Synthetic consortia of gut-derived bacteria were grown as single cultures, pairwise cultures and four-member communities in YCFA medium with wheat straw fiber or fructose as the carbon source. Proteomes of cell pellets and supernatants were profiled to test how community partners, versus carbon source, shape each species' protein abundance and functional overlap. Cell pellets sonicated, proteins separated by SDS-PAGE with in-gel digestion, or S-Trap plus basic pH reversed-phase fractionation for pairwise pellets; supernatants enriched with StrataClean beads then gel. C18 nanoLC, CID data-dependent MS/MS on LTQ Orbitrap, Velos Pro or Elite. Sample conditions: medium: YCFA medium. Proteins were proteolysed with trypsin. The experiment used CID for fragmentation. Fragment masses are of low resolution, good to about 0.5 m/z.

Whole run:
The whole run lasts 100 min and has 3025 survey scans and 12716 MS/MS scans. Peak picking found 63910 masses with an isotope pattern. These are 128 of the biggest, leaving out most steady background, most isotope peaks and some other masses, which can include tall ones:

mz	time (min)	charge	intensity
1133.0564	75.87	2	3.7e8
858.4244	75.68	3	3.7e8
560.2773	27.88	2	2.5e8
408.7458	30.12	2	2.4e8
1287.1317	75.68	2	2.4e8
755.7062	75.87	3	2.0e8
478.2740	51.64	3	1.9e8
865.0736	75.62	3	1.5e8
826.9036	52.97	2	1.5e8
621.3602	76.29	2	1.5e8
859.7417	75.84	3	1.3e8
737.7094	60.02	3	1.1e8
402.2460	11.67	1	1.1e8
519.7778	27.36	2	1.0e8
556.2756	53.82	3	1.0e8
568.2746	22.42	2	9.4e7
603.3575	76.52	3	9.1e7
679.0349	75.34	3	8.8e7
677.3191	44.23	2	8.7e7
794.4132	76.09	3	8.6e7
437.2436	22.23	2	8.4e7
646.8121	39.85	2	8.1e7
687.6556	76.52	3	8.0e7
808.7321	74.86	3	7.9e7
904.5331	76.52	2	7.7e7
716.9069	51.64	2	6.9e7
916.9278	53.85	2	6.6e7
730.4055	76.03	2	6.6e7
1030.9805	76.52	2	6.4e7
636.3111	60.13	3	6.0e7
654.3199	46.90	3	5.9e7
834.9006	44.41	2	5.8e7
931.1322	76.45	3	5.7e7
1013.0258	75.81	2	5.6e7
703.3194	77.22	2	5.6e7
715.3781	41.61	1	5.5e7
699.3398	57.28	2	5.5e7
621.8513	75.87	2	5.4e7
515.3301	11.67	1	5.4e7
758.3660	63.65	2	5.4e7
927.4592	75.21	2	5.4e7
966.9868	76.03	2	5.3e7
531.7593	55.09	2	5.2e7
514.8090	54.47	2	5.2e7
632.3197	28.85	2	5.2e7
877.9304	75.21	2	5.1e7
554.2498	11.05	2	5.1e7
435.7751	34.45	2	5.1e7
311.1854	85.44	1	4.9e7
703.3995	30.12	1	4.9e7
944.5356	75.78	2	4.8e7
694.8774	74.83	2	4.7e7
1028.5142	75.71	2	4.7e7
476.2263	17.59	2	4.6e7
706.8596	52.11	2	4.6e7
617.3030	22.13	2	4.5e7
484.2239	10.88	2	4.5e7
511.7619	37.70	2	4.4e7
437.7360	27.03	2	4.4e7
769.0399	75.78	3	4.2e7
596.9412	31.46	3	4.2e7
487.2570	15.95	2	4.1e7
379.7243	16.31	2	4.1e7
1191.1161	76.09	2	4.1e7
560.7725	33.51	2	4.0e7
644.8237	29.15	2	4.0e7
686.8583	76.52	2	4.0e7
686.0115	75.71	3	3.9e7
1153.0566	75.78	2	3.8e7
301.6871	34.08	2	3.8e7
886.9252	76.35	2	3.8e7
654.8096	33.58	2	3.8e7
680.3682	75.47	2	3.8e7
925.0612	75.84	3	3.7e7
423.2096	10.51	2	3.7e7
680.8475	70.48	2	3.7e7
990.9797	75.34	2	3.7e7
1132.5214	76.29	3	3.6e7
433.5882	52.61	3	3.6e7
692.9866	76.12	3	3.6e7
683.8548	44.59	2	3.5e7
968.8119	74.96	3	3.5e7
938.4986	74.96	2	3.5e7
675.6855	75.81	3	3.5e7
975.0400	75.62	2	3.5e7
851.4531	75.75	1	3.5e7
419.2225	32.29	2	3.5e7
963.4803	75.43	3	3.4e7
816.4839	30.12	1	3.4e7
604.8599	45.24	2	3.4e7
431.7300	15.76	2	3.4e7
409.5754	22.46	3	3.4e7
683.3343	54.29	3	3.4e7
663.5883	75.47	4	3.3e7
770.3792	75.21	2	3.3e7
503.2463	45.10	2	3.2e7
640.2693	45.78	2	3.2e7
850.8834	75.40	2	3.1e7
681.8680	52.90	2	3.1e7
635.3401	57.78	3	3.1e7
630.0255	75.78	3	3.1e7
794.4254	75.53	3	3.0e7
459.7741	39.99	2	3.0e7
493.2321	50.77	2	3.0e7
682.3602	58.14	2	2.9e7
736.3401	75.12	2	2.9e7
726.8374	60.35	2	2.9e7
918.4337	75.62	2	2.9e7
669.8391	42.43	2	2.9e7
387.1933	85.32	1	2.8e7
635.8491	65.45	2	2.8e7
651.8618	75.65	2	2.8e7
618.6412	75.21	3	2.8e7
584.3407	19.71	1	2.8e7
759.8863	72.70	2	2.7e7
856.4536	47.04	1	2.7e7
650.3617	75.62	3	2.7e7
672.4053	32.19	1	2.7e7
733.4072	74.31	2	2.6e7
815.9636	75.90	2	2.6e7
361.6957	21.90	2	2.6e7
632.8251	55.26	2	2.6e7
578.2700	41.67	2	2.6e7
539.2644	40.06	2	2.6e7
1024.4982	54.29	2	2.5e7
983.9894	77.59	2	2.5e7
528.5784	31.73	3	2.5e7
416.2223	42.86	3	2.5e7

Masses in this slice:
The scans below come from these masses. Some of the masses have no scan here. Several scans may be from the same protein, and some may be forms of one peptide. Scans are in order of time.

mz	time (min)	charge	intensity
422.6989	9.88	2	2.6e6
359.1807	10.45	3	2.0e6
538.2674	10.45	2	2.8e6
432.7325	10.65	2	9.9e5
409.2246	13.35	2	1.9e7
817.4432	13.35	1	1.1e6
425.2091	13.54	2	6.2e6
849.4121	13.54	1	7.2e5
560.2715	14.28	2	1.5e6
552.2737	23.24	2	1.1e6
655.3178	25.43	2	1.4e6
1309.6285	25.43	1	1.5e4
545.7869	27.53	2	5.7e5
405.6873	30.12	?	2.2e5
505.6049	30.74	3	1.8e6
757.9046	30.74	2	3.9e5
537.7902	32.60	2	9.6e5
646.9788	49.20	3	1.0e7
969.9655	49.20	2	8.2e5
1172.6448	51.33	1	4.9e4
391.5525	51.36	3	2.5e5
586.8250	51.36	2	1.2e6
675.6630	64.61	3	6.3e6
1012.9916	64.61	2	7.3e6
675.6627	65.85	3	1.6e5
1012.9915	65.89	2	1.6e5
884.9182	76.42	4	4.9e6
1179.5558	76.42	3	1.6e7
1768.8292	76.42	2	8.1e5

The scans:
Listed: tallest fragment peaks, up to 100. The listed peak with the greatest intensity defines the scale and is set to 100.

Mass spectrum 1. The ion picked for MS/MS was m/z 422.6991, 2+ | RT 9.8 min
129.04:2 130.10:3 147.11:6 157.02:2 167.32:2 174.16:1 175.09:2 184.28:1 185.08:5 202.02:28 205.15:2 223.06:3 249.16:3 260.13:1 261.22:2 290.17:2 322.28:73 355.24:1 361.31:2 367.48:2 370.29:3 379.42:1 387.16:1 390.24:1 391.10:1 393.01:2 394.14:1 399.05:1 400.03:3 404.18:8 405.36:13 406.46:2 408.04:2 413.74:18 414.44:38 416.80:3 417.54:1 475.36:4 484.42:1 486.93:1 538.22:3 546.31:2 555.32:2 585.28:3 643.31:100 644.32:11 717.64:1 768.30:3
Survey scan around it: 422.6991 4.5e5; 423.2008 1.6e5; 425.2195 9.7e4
Peak labels: 185.08 [b2-NH3], 202.02 [b2], 322.28 [y6²⁺], 361.31 [y3], 370.29 [b4], 413.74 [prec-H2O²⁺], 475.36 [y4], 538.22 [b6-NH3], 643.31 [y6], 644.32 [y6 13C]
Peptide matches: {"SNPANADR": "99%"}
Source protein: Pyruvate:ferredoxin oxidoreductase (SAMN02745229_01393, A0A1M5XY24, Butyrivibrio fibrisolvens)

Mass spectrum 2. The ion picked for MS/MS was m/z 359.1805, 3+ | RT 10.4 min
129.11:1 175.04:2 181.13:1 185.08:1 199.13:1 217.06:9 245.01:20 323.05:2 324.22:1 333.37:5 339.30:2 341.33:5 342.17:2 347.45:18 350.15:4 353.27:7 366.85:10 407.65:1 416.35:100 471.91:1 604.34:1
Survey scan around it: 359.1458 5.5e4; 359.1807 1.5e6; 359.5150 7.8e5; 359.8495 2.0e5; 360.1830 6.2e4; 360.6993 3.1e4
Peak labels: 217.06 [a2], 245.01 [b2], 347.45 [y3], 353.27 [prec-H2O³⁺], 366.85 [y6²⁺], 416.35 [y7²⁺]
Peptide matches: {"DEVKEQAEK": "99%"}
Source protein: Pyruvate:ferredoxin oxidoreductase (SAMN02745229_01393, A0A1M5XY24, Butyrivibrio fibrisolvens)

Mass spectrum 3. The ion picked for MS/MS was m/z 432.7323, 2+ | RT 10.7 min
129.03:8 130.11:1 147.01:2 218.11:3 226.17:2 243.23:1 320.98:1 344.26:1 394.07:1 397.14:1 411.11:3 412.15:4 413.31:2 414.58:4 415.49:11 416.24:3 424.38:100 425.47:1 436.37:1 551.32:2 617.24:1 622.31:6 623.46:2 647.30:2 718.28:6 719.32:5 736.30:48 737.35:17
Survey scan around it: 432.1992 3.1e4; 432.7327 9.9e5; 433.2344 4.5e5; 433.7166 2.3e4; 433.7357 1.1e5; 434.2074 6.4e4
Peak labels: 129.03 [y1-H2O], 147.01 [y1], 218.11 [y2], 411.11 [b4-H2O], 412.15 [b4-NH3], 622.31 [y6], 623.46 [y6 13C], 647.30 [b6], 736.30 [y7], 737.35 [y7 13C]
Peptide matches: {"KNADFAAK": "99%"}
Source protein: Pyruvate:ferredoxin oxidoreductase (SAMN02745229_01393, A0A1M5XY24, Butyrivibrio fibrisolvens)

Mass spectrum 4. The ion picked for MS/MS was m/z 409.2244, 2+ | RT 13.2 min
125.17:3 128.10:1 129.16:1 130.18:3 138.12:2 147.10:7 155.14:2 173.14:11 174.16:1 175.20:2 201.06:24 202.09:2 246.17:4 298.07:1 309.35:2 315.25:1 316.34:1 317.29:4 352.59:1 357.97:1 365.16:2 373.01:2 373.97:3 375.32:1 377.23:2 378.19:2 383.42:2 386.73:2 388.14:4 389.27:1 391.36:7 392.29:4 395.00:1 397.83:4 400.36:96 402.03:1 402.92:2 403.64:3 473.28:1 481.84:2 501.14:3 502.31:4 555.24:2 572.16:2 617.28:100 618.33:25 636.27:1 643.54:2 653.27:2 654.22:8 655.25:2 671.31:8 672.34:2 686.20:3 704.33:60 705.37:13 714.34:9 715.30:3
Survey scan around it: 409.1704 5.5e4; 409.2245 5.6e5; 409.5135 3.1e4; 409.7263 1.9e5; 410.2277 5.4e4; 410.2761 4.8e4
Peak labels: 147.10 [y1], 173.14 [a2], 201.06 [b2], 246.17 [y2], 317.29 [y3], 388.14 [y4], 389.27 [y4 13C], 400.36 [prec-H2O²⁺], 501.14 [b5], 502.31 [y5], 572.16 [b6], 617.28 [y6], 618.33 [y6 13C], 653.27 [b7-H2O], 654.22 [b7-NH3], 655.25 [b7-NH3 13C], 671.31 [b7], 672.34 [b7 13C], 704.33 [y7], 705.37 [y7 13C]
Peptide matches: {"LSDNAAVK": "99%"}
Source protein: Pyruvate:ferredoxin oxidoreductase (SAMN02745229_01393, A0A1M5XY24, Butyrivibrio fibrisolvens)

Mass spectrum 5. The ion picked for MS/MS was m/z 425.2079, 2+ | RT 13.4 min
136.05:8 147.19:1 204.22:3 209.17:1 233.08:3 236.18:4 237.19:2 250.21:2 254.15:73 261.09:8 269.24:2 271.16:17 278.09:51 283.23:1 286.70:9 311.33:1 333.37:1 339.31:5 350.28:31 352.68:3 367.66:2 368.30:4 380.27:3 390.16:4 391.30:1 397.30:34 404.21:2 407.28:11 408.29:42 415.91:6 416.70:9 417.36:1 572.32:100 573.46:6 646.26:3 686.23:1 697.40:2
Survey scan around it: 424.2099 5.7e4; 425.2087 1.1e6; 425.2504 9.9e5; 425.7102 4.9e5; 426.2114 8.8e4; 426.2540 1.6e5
Peak labels: 204.22 [y2], 261.09 [b2-NH3], 278.09 [b2], 286.70 [y6²⁺], 572.32 [y6], 573.46 [y6 13C], 646.26 [b6]
Peptide matches: {"YNPAAEGK": "99%"}
Source protein: Pyruvate:ferredoxin oxidoreductase (SAMN02745229_01393, A0A1M5XY24, Butyrivibrio fibrisolvens)

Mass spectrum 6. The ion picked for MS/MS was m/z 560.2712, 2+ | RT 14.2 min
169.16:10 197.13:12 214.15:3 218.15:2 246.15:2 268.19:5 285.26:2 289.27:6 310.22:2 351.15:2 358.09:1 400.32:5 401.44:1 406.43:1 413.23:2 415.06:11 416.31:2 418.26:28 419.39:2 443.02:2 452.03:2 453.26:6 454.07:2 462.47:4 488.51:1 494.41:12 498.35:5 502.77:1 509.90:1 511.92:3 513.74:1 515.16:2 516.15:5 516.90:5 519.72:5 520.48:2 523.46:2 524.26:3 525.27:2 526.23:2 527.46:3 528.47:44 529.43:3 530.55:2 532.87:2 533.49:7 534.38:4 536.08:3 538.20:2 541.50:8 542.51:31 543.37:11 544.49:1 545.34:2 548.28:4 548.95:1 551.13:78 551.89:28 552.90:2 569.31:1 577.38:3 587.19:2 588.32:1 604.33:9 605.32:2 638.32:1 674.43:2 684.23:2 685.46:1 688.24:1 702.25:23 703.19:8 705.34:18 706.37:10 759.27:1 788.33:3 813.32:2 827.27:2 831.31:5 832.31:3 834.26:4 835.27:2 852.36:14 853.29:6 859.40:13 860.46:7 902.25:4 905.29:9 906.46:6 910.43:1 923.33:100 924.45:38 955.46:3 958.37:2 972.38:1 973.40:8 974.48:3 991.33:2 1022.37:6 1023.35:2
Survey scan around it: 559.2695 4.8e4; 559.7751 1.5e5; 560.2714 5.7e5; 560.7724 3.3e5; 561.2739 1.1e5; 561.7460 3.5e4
Peak labels: 169.16 [a2], 197.13 [b2], 218.15 [y2], 268.19 [b3], 289.27 [y3], 415.06 [b4], 418.26 [y4], 419.39 [y4 13C], 515.16 [y5-H2O], 551.13 [prec-H2O²⁺], 604.33 [y6], 605.32 [y6 13C], 684.23 [b7-H2O], 702.25 [b7], 703.19 [b7 13C], 705.34 [y7], 706.37 [y7 13C], 813.32 [b8-H2O], 831.31 [b8], 832.31 [b8 13C], 852.36 [y8], 853.29 [y8 13C], 923.33 [y9], 924.45 [y9 13C], 955.46 [b10-H2O], 973.40 [b10], 974.48 [b10 13C]
Peptide matches: {"PVAM[Oxidation]TADEAAK": "99%"}
Source protein: Pyruvate:ferredoxin oxidoreductase (SAMN02745229_01393, A0A1M5XY24, Butyrivibrio fibrisolvens)

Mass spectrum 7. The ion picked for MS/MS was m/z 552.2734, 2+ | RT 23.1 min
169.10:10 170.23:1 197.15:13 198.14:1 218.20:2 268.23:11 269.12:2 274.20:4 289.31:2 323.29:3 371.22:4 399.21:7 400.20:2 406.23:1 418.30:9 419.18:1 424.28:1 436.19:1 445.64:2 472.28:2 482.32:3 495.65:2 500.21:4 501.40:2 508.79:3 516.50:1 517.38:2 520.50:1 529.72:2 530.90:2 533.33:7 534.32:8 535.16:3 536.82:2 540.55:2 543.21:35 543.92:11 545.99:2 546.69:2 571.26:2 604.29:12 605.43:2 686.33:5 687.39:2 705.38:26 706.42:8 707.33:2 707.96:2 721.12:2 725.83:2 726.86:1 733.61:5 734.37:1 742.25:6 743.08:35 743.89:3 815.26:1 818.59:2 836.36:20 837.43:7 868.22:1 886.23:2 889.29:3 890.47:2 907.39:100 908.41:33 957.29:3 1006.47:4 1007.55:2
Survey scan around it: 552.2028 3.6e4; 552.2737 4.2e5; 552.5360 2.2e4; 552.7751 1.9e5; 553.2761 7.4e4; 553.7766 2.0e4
Compared with scan 6, this peptide measures about 16.00 Da lighter. Recurring here: scan 6's b2, b3, y4, y6 and y7. Shifted by that mass: scan 6's b4 to 399.21, b7 to 686.33, b10 to 957.29, y8 to 836.36, y9 to 907.39.
Peak labels: 169.10 [a2], 197.15 [b2], 268.23 [b3], 371.22 [a4], 399.21 [b4], 418.30 [y4], 419.18 [y4 13C], 482.32 [b5-H2O], 500.21 [b5], 501.40 [b5 13C], 533.33 [y5], 543.21 [prec-H2O²⁺], 571.26 [b6], 604.29 [y6], 605.43 [y6 13C], 686.33 [b7], 705.38 [y7], 706.42 [y7 13C], 836.36 [y8], 837.43 [y8 13C], 907.39 [y9], 908.41 [y9 13C], 957.29 [b10], 1006.47 [y10], 1007.55 [y10 13C]
Peptide matches: {"PVAMTADEAAK": "99%"}
Source protein: Pyruvate:ferredoxin oxidoreductase (SAMN02745229_01393, A0A1M5XY24, Butyrivibrio fibrisolvens)

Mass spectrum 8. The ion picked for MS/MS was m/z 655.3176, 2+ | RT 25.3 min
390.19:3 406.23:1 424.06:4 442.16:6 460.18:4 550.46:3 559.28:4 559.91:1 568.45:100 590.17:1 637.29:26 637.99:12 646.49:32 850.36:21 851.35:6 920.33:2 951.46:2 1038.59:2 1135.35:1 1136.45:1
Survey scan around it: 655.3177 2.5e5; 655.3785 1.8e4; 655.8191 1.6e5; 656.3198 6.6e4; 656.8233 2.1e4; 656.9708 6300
Peak labels: 390.19 [y3], 442.16 [b5-H2O], 460.18 [b5], 559.28 [y10-H2O²⁺], 568.45 [y10²⁺], 590.17 [y5], 646.49 [prec-H2O²⁺], 850.36 [y7], 851.35 [y7 13C], 920.33 [b9], 951.46 [y8]
Peptide matches: {"SSPSTPYTVNEK": "99%"}
Source protein: Pyruvate:ferredoxin oxidoreductase (SAMN02745229_01393, A0A1M5XY24, Butyrivibrio fibrisolvens)

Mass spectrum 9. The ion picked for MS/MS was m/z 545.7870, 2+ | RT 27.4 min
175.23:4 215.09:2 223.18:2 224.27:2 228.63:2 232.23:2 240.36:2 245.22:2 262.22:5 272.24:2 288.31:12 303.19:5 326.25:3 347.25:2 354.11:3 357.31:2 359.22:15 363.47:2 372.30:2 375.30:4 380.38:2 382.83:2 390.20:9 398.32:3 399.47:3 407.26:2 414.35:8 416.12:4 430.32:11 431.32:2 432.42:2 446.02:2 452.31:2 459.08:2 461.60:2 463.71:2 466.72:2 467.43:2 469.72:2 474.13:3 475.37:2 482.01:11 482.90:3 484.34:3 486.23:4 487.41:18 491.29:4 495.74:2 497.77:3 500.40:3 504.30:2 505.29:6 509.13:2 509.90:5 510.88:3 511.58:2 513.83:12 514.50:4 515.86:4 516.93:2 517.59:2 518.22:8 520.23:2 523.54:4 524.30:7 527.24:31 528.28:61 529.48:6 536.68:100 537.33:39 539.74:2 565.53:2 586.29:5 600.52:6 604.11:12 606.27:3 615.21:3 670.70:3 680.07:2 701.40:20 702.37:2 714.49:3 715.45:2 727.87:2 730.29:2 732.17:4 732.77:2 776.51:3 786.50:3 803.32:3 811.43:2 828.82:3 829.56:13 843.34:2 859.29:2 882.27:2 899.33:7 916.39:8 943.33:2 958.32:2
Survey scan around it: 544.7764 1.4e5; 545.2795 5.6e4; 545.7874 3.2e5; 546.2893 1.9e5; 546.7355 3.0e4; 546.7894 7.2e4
Peak labels: 175.23 [y1], 245.22 [b2-NH3], 262.22 [b2], 288.31 [y2], 359.22 [y3], 390.20 [b3], 474.13 [b4-NH3], 487.41 [y4], 491.29 [b4], 536.68 [prec-H2O²⁺], 586.29 [b5-H2O], 600.52 [y5], 604.11 [b5], 701.40 [y6], 702.37 [y6 13C], 786.50 [b7-NH3], 803.32 [b7], 829.56 [y7], 916.39 [b8]
Peptide matches: {"M[Oxidation]NQTLQALR": "99%"}
Source protein: Pyruvate:ferredoxin oxidoreductase (SAMN02745229_01393, A0A1M5XY24, Butyrivibrio fibrisolvens)

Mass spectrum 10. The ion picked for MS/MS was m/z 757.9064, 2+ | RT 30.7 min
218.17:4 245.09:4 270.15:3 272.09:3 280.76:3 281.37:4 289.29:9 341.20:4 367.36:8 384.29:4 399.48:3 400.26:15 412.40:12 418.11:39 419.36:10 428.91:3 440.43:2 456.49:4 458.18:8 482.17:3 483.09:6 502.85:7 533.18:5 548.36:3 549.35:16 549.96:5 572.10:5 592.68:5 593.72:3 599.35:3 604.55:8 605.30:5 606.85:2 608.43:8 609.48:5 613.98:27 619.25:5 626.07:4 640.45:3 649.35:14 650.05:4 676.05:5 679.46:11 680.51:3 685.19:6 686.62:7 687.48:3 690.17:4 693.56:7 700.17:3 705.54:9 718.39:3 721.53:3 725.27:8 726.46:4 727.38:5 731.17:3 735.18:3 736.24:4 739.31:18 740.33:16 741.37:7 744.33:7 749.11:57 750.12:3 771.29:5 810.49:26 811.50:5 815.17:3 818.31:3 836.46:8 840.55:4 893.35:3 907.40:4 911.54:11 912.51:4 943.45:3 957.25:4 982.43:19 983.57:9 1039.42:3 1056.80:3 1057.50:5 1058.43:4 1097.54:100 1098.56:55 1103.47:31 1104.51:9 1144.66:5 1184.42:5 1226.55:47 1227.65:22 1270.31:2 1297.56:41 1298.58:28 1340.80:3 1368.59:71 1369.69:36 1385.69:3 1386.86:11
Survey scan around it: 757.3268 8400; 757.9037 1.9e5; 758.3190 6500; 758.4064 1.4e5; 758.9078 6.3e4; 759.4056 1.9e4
Against scan 7, the neutral mass is about 411.27 Da heavier. Shared peaks include that scan's y4, y5, y7, y8 and y9. Moved by the same mass: scan 7's b2 to 608.43 (b6 here), b3 to 679.46 (b7 here), b4 to 810.49 (b8 here), b5 to 911.54 (b9 here), b6 to 982.43 (b10 here).
Peak labels: 218.17 [y2], 272.09 [y3-NH3], 289.29 [y3], 384.29 [a4], 400.26 [y4-H2O], 412.40 [b4], 418.11 [y4], 533.18 [y5], 549.35 [b11²⁺], 608.43 [b6], 613.98 [b12²⁺], 649.35 [b13²⁺], 679.46 [b7], 680.51 [b7 13C], 705.54 [y7], 749.11 [prec-H2O²⁺], 810.49 [b8], 811.50 [b8 13C], 818.31 [y8-H2O], 836.46 [y8], 893.35 [b9-H2O], 907.40 [y9], 911.54 [b9], 912.51 [b9 13C], 982.43 [b10], 983.57 [b10 13C], 1097.54 [b11], 1098.56 [b11 13C], 1103.47 [y11], 1104.51 [y11 13C], 1226.55 [b12], 1227.65 [b12 13C], 1297.56 [b13], 1298.58 [b13 13C], 1368.59 [b14], 1369.69 [b14 13C]
Peptide matches: {"AAIRPVAMTADEAAK": "99%"}
Source protein: Pyruvate:ferredoxin oxidoreductase (SAMN02745229_01393, A0A1M5XY24, Butyrivibrio fibrisolvens)

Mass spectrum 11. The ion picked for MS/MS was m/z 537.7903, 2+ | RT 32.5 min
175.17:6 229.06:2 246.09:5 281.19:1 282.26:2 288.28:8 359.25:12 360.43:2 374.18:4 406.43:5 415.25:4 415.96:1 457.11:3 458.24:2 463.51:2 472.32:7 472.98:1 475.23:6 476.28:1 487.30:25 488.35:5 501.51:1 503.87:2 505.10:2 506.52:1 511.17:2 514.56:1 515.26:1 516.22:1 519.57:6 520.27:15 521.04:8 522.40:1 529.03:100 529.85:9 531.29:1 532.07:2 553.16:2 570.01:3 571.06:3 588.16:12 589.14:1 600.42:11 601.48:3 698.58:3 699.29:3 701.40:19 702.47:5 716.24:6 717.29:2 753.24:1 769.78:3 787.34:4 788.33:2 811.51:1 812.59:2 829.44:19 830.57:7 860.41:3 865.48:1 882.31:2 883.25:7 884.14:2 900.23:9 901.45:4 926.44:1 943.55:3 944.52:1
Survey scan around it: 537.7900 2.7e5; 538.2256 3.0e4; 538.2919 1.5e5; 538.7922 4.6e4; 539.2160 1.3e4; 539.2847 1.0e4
Compared with scan 9, the neutral mass is about 15.99 Da lighter. Shared peaks include that scan's y1, y2, y3, y4, y5, y6 and y7. Moved by the same mass: scan 9's b2 to 246.09, b3 to 374.18, b4 to 475.23, b5 to 588.16, b7 to 787.34.
Peak labels: 175.17 [y1], 246.09 [b2], 288.28 [y2], 359.25 [y3], 360.43 [y3 13C], 374.18 [b3], 415.25 [y7²⁺], 457.11 [b4-H2O], 472.32 [y8²⁺], 475.23 [b4], 476.28 [b4 13C], 487.30 [y4], 488.35 [y4 13C], 529.03 [prec-H2O²⁺], 588.16 [b5], 589.14 [b5 13C], 600.42 [y5], 601.48 [y5 13C], 699.29 [b6-NH3], 701.40 [y6], 702.47 [y6 13C], 716.24 [b6], 717.29 [b6 13C], 787.34 [b7], 788.33 [b7 13C], 829.44 [y7], 830.57 [y7 13C], 943.55 [y8], 944.52 [y8 13C]
Peptide matches: {"MNQTLQALR": "99%"}
Source protein: Pyruvate:ferredoxin oxidoreductase (SAMN02745229_01393, A0A1M5XY24, Butyrivibrio fibrisolvens)

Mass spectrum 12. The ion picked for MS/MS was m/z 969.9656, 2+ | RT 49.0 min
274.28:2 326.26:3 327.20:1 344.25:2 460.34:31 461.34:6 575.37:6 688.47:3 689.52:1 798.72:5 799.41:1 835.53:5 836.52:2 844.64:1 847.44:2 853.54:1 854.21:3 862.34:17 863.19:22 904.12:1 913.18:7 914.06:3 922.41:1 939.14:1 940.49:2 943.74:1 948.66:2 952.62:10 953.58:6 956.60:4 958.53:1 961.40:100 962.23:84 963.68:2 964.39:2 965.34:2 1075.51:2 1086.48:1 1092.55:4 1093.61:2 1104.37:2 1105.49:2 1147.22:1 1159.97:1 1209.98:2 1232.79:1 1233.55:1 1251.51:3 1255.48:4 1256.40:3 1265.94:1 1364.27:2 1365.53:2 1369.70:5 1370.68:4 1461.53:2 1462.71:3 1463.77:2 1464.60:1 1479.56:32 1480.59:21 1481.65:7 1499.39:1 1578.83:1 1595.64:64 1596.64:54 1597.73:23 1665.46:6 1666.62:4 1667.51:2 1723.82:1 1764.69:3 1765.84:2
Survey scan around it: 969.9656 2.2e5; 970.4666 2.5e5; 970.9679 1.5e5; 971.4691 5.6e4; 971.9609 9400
Peak labels: 274.28 [y2], 326.26 [b3-H2O], 344.25 [b3], 460.34 [y4], 461.34 [y4 13C], 575.37 [y5], 688.47 [y6], 689.52 [y6 13C], 798.72 [y13²⁺], 835.53 [y7], 836.52 [y7 13C], 847.44 [b7], 862.34 [y14²⁺], 913.18 [y15²⁺], 961.40 [prec-H2O²⁺], 964.39 [y8], 965.34 [y8 13C], 1092.55 [y9], 1093.61 [y9 13C], 1251.51 [b10], 1255.48 [y10], 1256.40 [y10 13C], 1369.70 [y11], 1370.68 [y11 13C], 1462.71 [b12-NH3], 1463.77 [b12-NH3 13C], 1479.56 [b12], 1480.59 [b12 13C], 1595.64 [y13], 1596.64 [y13 13C], 1764.69 [b15], 1765.84 [b15 13C]
Peptide matches: {"NTKPENYQEFLDGEVR": "99%"}
Source protein: Pyruvate:ferredoxin oxidoreductase (SAMN02745229_01393, A0A1M5XY24, Butyrivibrio fibrisolvens)

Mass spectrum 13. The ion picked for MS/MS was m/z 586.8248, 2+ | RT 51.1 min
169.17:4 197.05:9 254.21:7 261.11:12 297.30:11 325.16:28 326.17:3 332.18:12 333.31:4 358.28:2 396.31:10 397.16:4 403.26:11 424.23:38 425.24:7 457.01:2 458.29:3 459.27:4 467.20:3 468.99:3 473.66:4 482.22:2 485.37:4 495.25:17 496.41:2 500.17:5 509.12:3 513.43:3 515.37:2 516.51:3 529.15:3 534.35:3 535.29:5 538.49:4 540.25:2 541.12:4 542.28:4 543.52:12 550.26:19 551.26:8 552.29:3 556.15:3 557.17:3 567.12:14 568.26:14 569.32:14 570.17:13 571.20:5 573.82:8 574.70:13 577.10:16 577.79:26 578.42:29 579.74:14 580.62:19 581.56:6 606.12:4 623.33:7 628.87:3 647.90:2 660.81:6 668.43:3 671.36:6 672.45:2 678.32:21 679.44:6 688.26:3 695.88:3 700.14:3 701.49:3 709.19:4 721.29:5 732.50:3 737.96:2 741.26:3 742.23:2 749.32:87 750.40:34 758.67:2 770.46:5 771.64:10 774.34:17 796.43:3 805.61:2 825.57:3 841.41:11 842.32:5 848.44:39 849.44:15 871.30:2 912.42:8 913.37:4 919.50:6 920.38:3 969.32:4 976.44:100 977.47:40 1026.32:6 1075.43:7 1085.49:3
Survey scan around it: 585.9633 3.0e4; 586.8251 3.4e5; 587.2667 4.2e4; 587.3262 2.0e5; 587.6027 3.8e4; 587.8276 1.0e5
Peak labels: 169.17 [a2], 197.05 [b2], 254.21 [b3], 261.11 [y3], 325.16 [b4], 332.18 [y4], 396.31 [a5], 403.26 [y5], 424.23 [b5], 425.24 [b5 13C], 495.25 [b6], 496.41 [b6 13C], 550.26 [y6], 551.26 [y6 13C], 577.79 [prec-H2O²⁺], 623.33 [b7], 678.32 [y7], 679.44 [y7 13C], 749.32 [y8], 750.40 [y8 13C], 770.46 [b8], 841.41 [b9], 842.32 [b9 13C], 848.44 [y9], 849.44 [y9 13C], 912.42 [b10], 913.37 [b10 13C], 919.50 [y10], 920.38 [y10 13C], 976.44 [y11], 977.47 [y11 13C]
Peptide matches: {"PVGAVAQFAAGGK": "99%"}
Source protein: Pyruvate:ferredoxin oxidoreductase (SAMN02745229_01393, A0A1M5XY24, Butyrivibrio fibrisolvens)

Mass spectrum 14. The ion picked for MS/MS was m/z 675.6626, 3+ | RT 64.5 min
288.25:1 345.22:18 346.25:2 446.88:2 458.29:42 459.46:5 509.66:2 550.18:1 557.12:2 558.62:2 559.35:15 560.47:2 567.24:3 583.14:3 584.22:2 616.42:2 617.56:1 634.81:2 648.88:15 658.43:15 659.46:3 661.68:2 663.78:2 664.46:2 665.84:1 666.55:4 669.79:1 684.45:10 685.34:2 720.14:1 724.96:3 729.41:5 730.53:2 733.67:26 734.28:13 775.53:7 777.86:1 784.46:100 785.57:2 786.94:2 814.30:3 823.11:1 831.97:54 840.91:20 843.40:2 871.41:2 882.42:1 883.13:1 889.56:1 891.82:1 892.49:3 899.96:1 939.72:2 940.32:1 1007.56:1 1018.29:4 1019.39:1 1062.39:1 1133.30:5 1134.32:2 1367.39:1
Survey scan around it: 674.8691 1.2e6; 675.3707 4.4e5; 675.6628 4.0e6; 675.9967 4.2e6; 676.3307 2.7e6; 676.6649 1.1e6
Peak labels: 345.22 [y3], 458.29 [y4], 459.46 [y4 13C], 509.66 [b8²⁺], 559.35 [y5], 560.47 [y5 13C], 567.24 [b9²⁺], 648.88 [b10²⁺], 658.43 [y6], 659.46 [y6 13C], 684.45 [b11²⁺], 724.96 [b12-H2O²⁺], 729.41 [y7], 730.53 [y7 13C], 733.67 [b12²⁺], 775.53 [b13-H2O²⁺], 784.46 [b13²⁺], 814.30 [b6], 831.97 [b14-H2O²⁺], 840.91 [b14²⁺], 843.40 [a7], 892.49 [y8], 1007.56 [y9], 1018.29 [b8], 1019.39 [b8 13C], 1133.30 [b9], 1134.32 [b9 13C]
Peptide matches: {"NQWQQEGFDYAVTLPTK": "99%"}
Source protein: Pyruvate:ferredoxin oxidoreductase (SAMN02745229_01393, A0A1M5XY24, Butyrivibrio fibrisolvens)

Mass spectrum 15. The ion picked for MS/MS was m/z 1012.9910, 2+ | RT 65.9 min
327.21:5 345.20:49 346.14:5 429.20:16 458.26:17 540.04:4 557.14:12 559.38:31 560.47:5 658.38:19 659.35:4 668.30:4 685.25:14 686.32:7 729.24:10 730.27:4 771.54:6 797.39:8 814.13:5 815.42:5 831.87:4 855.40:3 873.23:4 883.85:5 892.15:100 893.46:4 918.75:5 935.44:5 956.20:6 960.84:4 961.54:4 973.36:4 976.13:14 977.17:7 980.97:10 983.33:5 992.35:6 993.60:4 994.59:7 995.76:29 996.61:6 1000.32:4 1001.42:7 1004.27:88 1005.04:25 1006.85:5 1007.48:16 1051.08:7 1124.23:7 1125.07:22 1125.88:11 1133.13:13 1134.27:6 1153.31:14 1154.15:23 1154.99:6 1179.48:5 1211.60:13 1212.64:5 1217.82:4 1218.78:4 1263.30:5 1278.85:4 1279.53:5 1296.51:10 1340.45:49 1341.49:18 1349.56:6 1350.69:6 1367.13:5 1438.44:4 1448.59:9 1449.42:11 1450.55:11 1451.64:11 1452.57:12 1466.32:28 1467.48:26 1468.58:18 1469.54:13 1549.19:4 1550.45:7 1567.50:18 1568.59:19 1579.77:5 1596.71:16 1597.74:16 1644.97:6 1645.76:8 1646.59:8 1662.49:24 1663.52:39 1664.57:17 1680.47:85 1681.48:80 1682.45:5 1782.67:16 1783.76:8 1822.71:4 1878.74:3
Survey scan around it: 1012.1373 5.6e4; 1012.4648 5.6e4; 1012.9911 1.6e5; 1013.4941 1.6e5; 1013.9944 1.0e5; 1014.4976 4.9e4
The same neutral mass as scan 14, in a different charge state. Recurring here: that scan's b6, b9, y3, y4, y5, y6, y7 and y9.
Peak labels: 345.20 [y3], 429.20 [b3], 458.26 [y4], 540.04 [b4-NH3], 557.14 [b4], 559.38 [y5], 560.47 [y5 13C], 658.38 [y6], 659.35 [y6 13C], 668.30 [b5-NH3], 685.25 [b5], 686.32 [b5 13C], 729.24 [y7], 730.27 [y7 13C], 814.13 [b6], 892.15 [y8 or y15²⁺], 1000.32 [b8-H2O], 1007.48 [y9], 1133.13 [b9], 1134.27 [b9 13C], 1211.60 [y11], 1212.64 [y11 13C], 1296.51 [b10], 1340.45 [y12], 1341.49 [y12 13C], 1349.56 [b11-H2O], 1350.69 [b11-H2O 13C], 1438.44 [a12], 1448.59 [b12-H2O], 1449.42 [b12-NH3], 1450.55 [y13-H2O], 1451.64 [y13-NH3], 1452.57 [y13-NH3 13C], 1466.32 [b12], 1467.48 [b12 13C], 1550.45 [b13-NH3], 1567.50 [b13], 1568.59 [b13 13C], 1596.71 [y14], 1597.74 [y14 13C], 1662.49 [b14-H2O], 1663.52 [b14-NH3], 1664.57 [b14-NH3 13C], 1680.47 [b14], 1681.48 [b14 13C], 1782.67 [y15], 1783.76 [y15 13C], 1878.74 [b16]
Peptide matches: {"NQWQQEGFDYAVTLPTK": "99%"}
Source protein: Pyruvate:ferredoxin oxidoreductase (SAMN02745229_01393, A0A1M5XY24, Butyrivibrio fibrisolvens)

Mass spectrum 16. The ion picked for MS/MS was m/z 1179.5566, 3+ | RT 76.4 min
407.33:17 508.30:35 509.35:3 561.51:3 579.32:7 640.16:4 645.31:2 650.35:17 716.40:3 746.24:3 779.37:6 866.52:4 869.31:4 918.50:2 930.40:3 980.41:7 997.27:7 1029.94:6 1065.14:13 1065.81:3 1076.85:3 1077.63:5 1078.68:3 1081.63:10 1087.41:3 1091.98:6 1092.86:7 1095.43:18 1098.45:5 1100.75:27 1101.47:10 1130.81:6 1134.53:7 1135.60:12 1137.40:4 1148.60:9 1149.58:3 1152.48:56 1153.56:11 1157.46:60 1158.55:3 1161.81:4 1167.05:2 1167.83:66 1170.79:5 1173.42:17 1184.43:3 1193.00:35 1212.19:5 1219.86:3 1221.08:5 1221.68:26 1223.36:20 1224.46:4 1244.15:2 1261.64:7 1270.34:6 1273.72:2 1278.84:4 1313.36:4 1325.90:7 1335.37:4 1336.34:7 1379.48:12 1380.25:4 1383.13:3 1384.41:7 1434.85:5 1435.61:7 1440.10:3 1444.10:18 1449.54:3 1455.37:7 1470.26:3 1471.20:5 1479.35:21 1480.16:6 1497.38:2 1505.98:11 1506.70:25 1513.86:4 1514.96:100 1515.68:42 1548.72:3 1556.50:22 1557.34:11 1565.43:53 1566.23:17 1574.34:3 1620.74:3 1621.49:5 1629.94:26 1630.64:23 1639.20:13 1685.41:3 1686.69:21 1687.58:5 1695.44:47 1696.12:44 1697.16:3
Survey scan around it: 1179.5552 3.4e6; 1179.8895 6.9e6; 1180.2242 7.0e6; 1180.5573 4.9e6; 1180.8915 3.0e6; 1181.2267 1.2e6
Peak labels: 407.33 [y3], 508.30 [y4], 509.35 [y4 13C], 579.32 [y5], 640.16 [b5], 650.35 [y6], 779.37 [y7], 866.52 [y8], 869.31 [b7], 980.41 [y9], 997.27 [b9], 1029.94 [b19²⁺], 1095.43 [y10], 1098.45 [b10], 1100.75 [b21²⁺], 1134.53 [y11-H2O], 1148.60 [b22-H2O²⁺], 1152.48 [y11], 1153.56 [y11 13C], 1157.46 [b22²⁺], 1173.42 [prec-H2O³⁺], 1193.00 [b23²⁺], 1221.68 [b24²⁺], 1379.48 [b27²⁺], 1444.10 [b28²⁺], 1479.35 [b29²⁺], 1514.96 [b30²⁺], 1556.50 [b15 or b31-H2O²⁺], 1565.43 [b31²⁺], 1630.64 [y32²⁺ or b32-H2O²⁺], 1639.20 [b32²⁺], 1686.69 [b33-H2O²⁺], 1695.44 [b33²⁺]
Peptide matches: {"YLDTFNDGATNTAATEEMIAALAGDNSEAATFIK": "99%"}
Source protein: Pyruvate:ferredoxin oxidoreductase (SAMN02745229_01393, A0A1M5XY24, Butyrivibrio fibrisolvens)

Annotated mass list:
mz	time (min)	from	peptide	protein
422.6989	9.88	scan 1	SNPANADR	Pyruvate:ferredoxin oxidoreductase (A0A1M5XY24)
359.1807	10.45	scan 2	DEVKEQAEK	Pyruvate:ferredoxin oxidoreductase (A0A1M5XY24)
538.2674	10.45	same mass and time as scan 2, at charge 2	DEVKEQAEK	Pyruvate:ferredoxin oxidoreductase (A0A1M5XY24)
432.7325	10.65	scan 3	KNADFAAK	Pyruvate:ferredoxin oxidoreductase (A0A1M5XY24)
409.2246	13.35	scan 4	LSDNAAVK	Pyruvate:ferredoxin oxidoreductase (A0A1M5XY24)
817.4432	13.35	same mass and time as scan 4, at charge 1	LSDNAAVK	Pyruvate:ferredoxin oxidoreductase (A0A1M5XY24)
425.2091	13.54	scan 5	YNPAAEGK	Pyruvate:ferredoxin oxidoreductase (A0A1M5XY24)
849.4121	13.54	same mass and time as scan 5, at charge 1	YNPAAEGK	Pyruvate:ferredoxin oxidoreductase (A0A1M5XY24)
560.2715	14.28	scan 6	PVAM[Oxidation]TADEAAK	Pyruvate:ferredoxin oxidoreductase (A0A1M5XY24)
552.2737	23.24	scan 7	PVAMTADEAAK	Pyruvate:ferredoxin oxidoreductase (A0A1M5XY24)
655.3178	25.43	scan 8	SSPSTPYTVNEK	Pyruvate:ferredoxin oxidoreductase (A0A1M5XY24)
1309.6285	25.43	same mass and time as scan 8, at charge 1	SSPSTPYTVNEK	Pyruvate:ferredoxin oxidoreductase (A0A1M5XY24)
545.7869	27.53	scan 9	M[Oxidation]NQTLQALR	Pyruvate:ferredoxin oxidoreductase (A0A1M5XY24)
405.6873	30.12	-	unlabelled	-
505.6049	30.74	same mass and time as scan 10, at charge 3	AAIRPVAMTADEAAK	Pyruvate:ferredoxin oxidoreductase (A0A1M5XY24)
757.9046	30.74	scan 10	AAIRPVAMTADEAAK	Pyruvate:ferredoxin oxidoreductase (A0A1M5XY24)
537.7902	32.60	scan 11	MNQTLQALR	Pyruvate:ferredoxin oxidoreductase (A0A1M5XY24)
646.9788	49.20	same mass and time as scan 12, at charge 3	NTKPENYQEFLDGEVR	Pyruvate:ferredoxin oxidoreductase (A0A1M5XY24)
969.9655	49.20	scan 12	NTKPENYQEFLDGEVR	Pyruvate:ferredoxin oxidoreductase (A0A1M5XY24)
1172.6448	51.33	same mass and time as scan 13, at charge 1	PVGAVAQFAAGGK	Pyruvate:ferredoxin oxidoreductase (A0A1M5XY24)
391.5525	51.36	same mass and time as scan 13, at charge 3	PVGAVAQFAAGGK	Pyruvate:ferredoxin oxidoreductase (A0A1M5XY24)
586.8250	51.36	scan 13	PVGAVAQFAAGGK	Pyruvate:ferredoxin oxidoreductase (A0A1M5XY24)
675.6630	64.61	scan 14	NQWQQEGFDYAVTLPTK	Pyruvate:ferredoxin oxidoreductase (A0A1M5XY24)
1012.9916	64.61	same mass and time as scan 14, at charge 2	NQWQQEGFDYAVTLPTK	Pyruvate:ferredoxin oxidoreductase (A0A1M5XY24)
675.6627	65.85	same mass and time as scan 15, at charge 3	NQWQQEGFDYAVTLPTK	Pyruvate:ferredoxin oxidoreductase (A0A1M5XY24)
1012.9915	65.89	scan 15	NQWQQEGFDYAVTLPTK	Pyruvate:ferredoxin oxidoreductase (A0A1M5XY24)
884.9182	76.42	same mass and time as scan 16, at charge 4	YLDTFNDGATNTAATEEMIAALAGDNSEAATFIK	Pyruvate:ferredoxin oxidoreductase (A0A1M5XY24)
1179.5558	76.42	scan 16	YLDTFNDGATNTAATEEMIAALAGDNSEAATFIK	Pyruvate:ferredoxin oxidoreductase (A0A1M5XY24)
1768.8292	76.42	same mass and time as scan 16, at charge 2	YLDTFNDGATNTAATEEMIAALAGDNSEAATFIK	Pyruvate:ferredoxin oxidoreductase (A0A1M5XY24)

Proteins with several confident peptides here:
- Scans 1, 2, 3, 4, 5, 6, 7, 8, 9, 10, 11, 12, 13, 14, 15 and 16: 13 peptides of Pyruvate:ferredoxin oxidoreductase (SAMN02745229_01393, A0A1M5XY24, Butyrivibrio fibrisolvens). These scans cover residues 709-723, 778-794, 857-868, 898-914, 916-957, 1009-1021, 1049-1057, 1106-1113, 1121-1136 and 1143-1150 of its 1177 residues.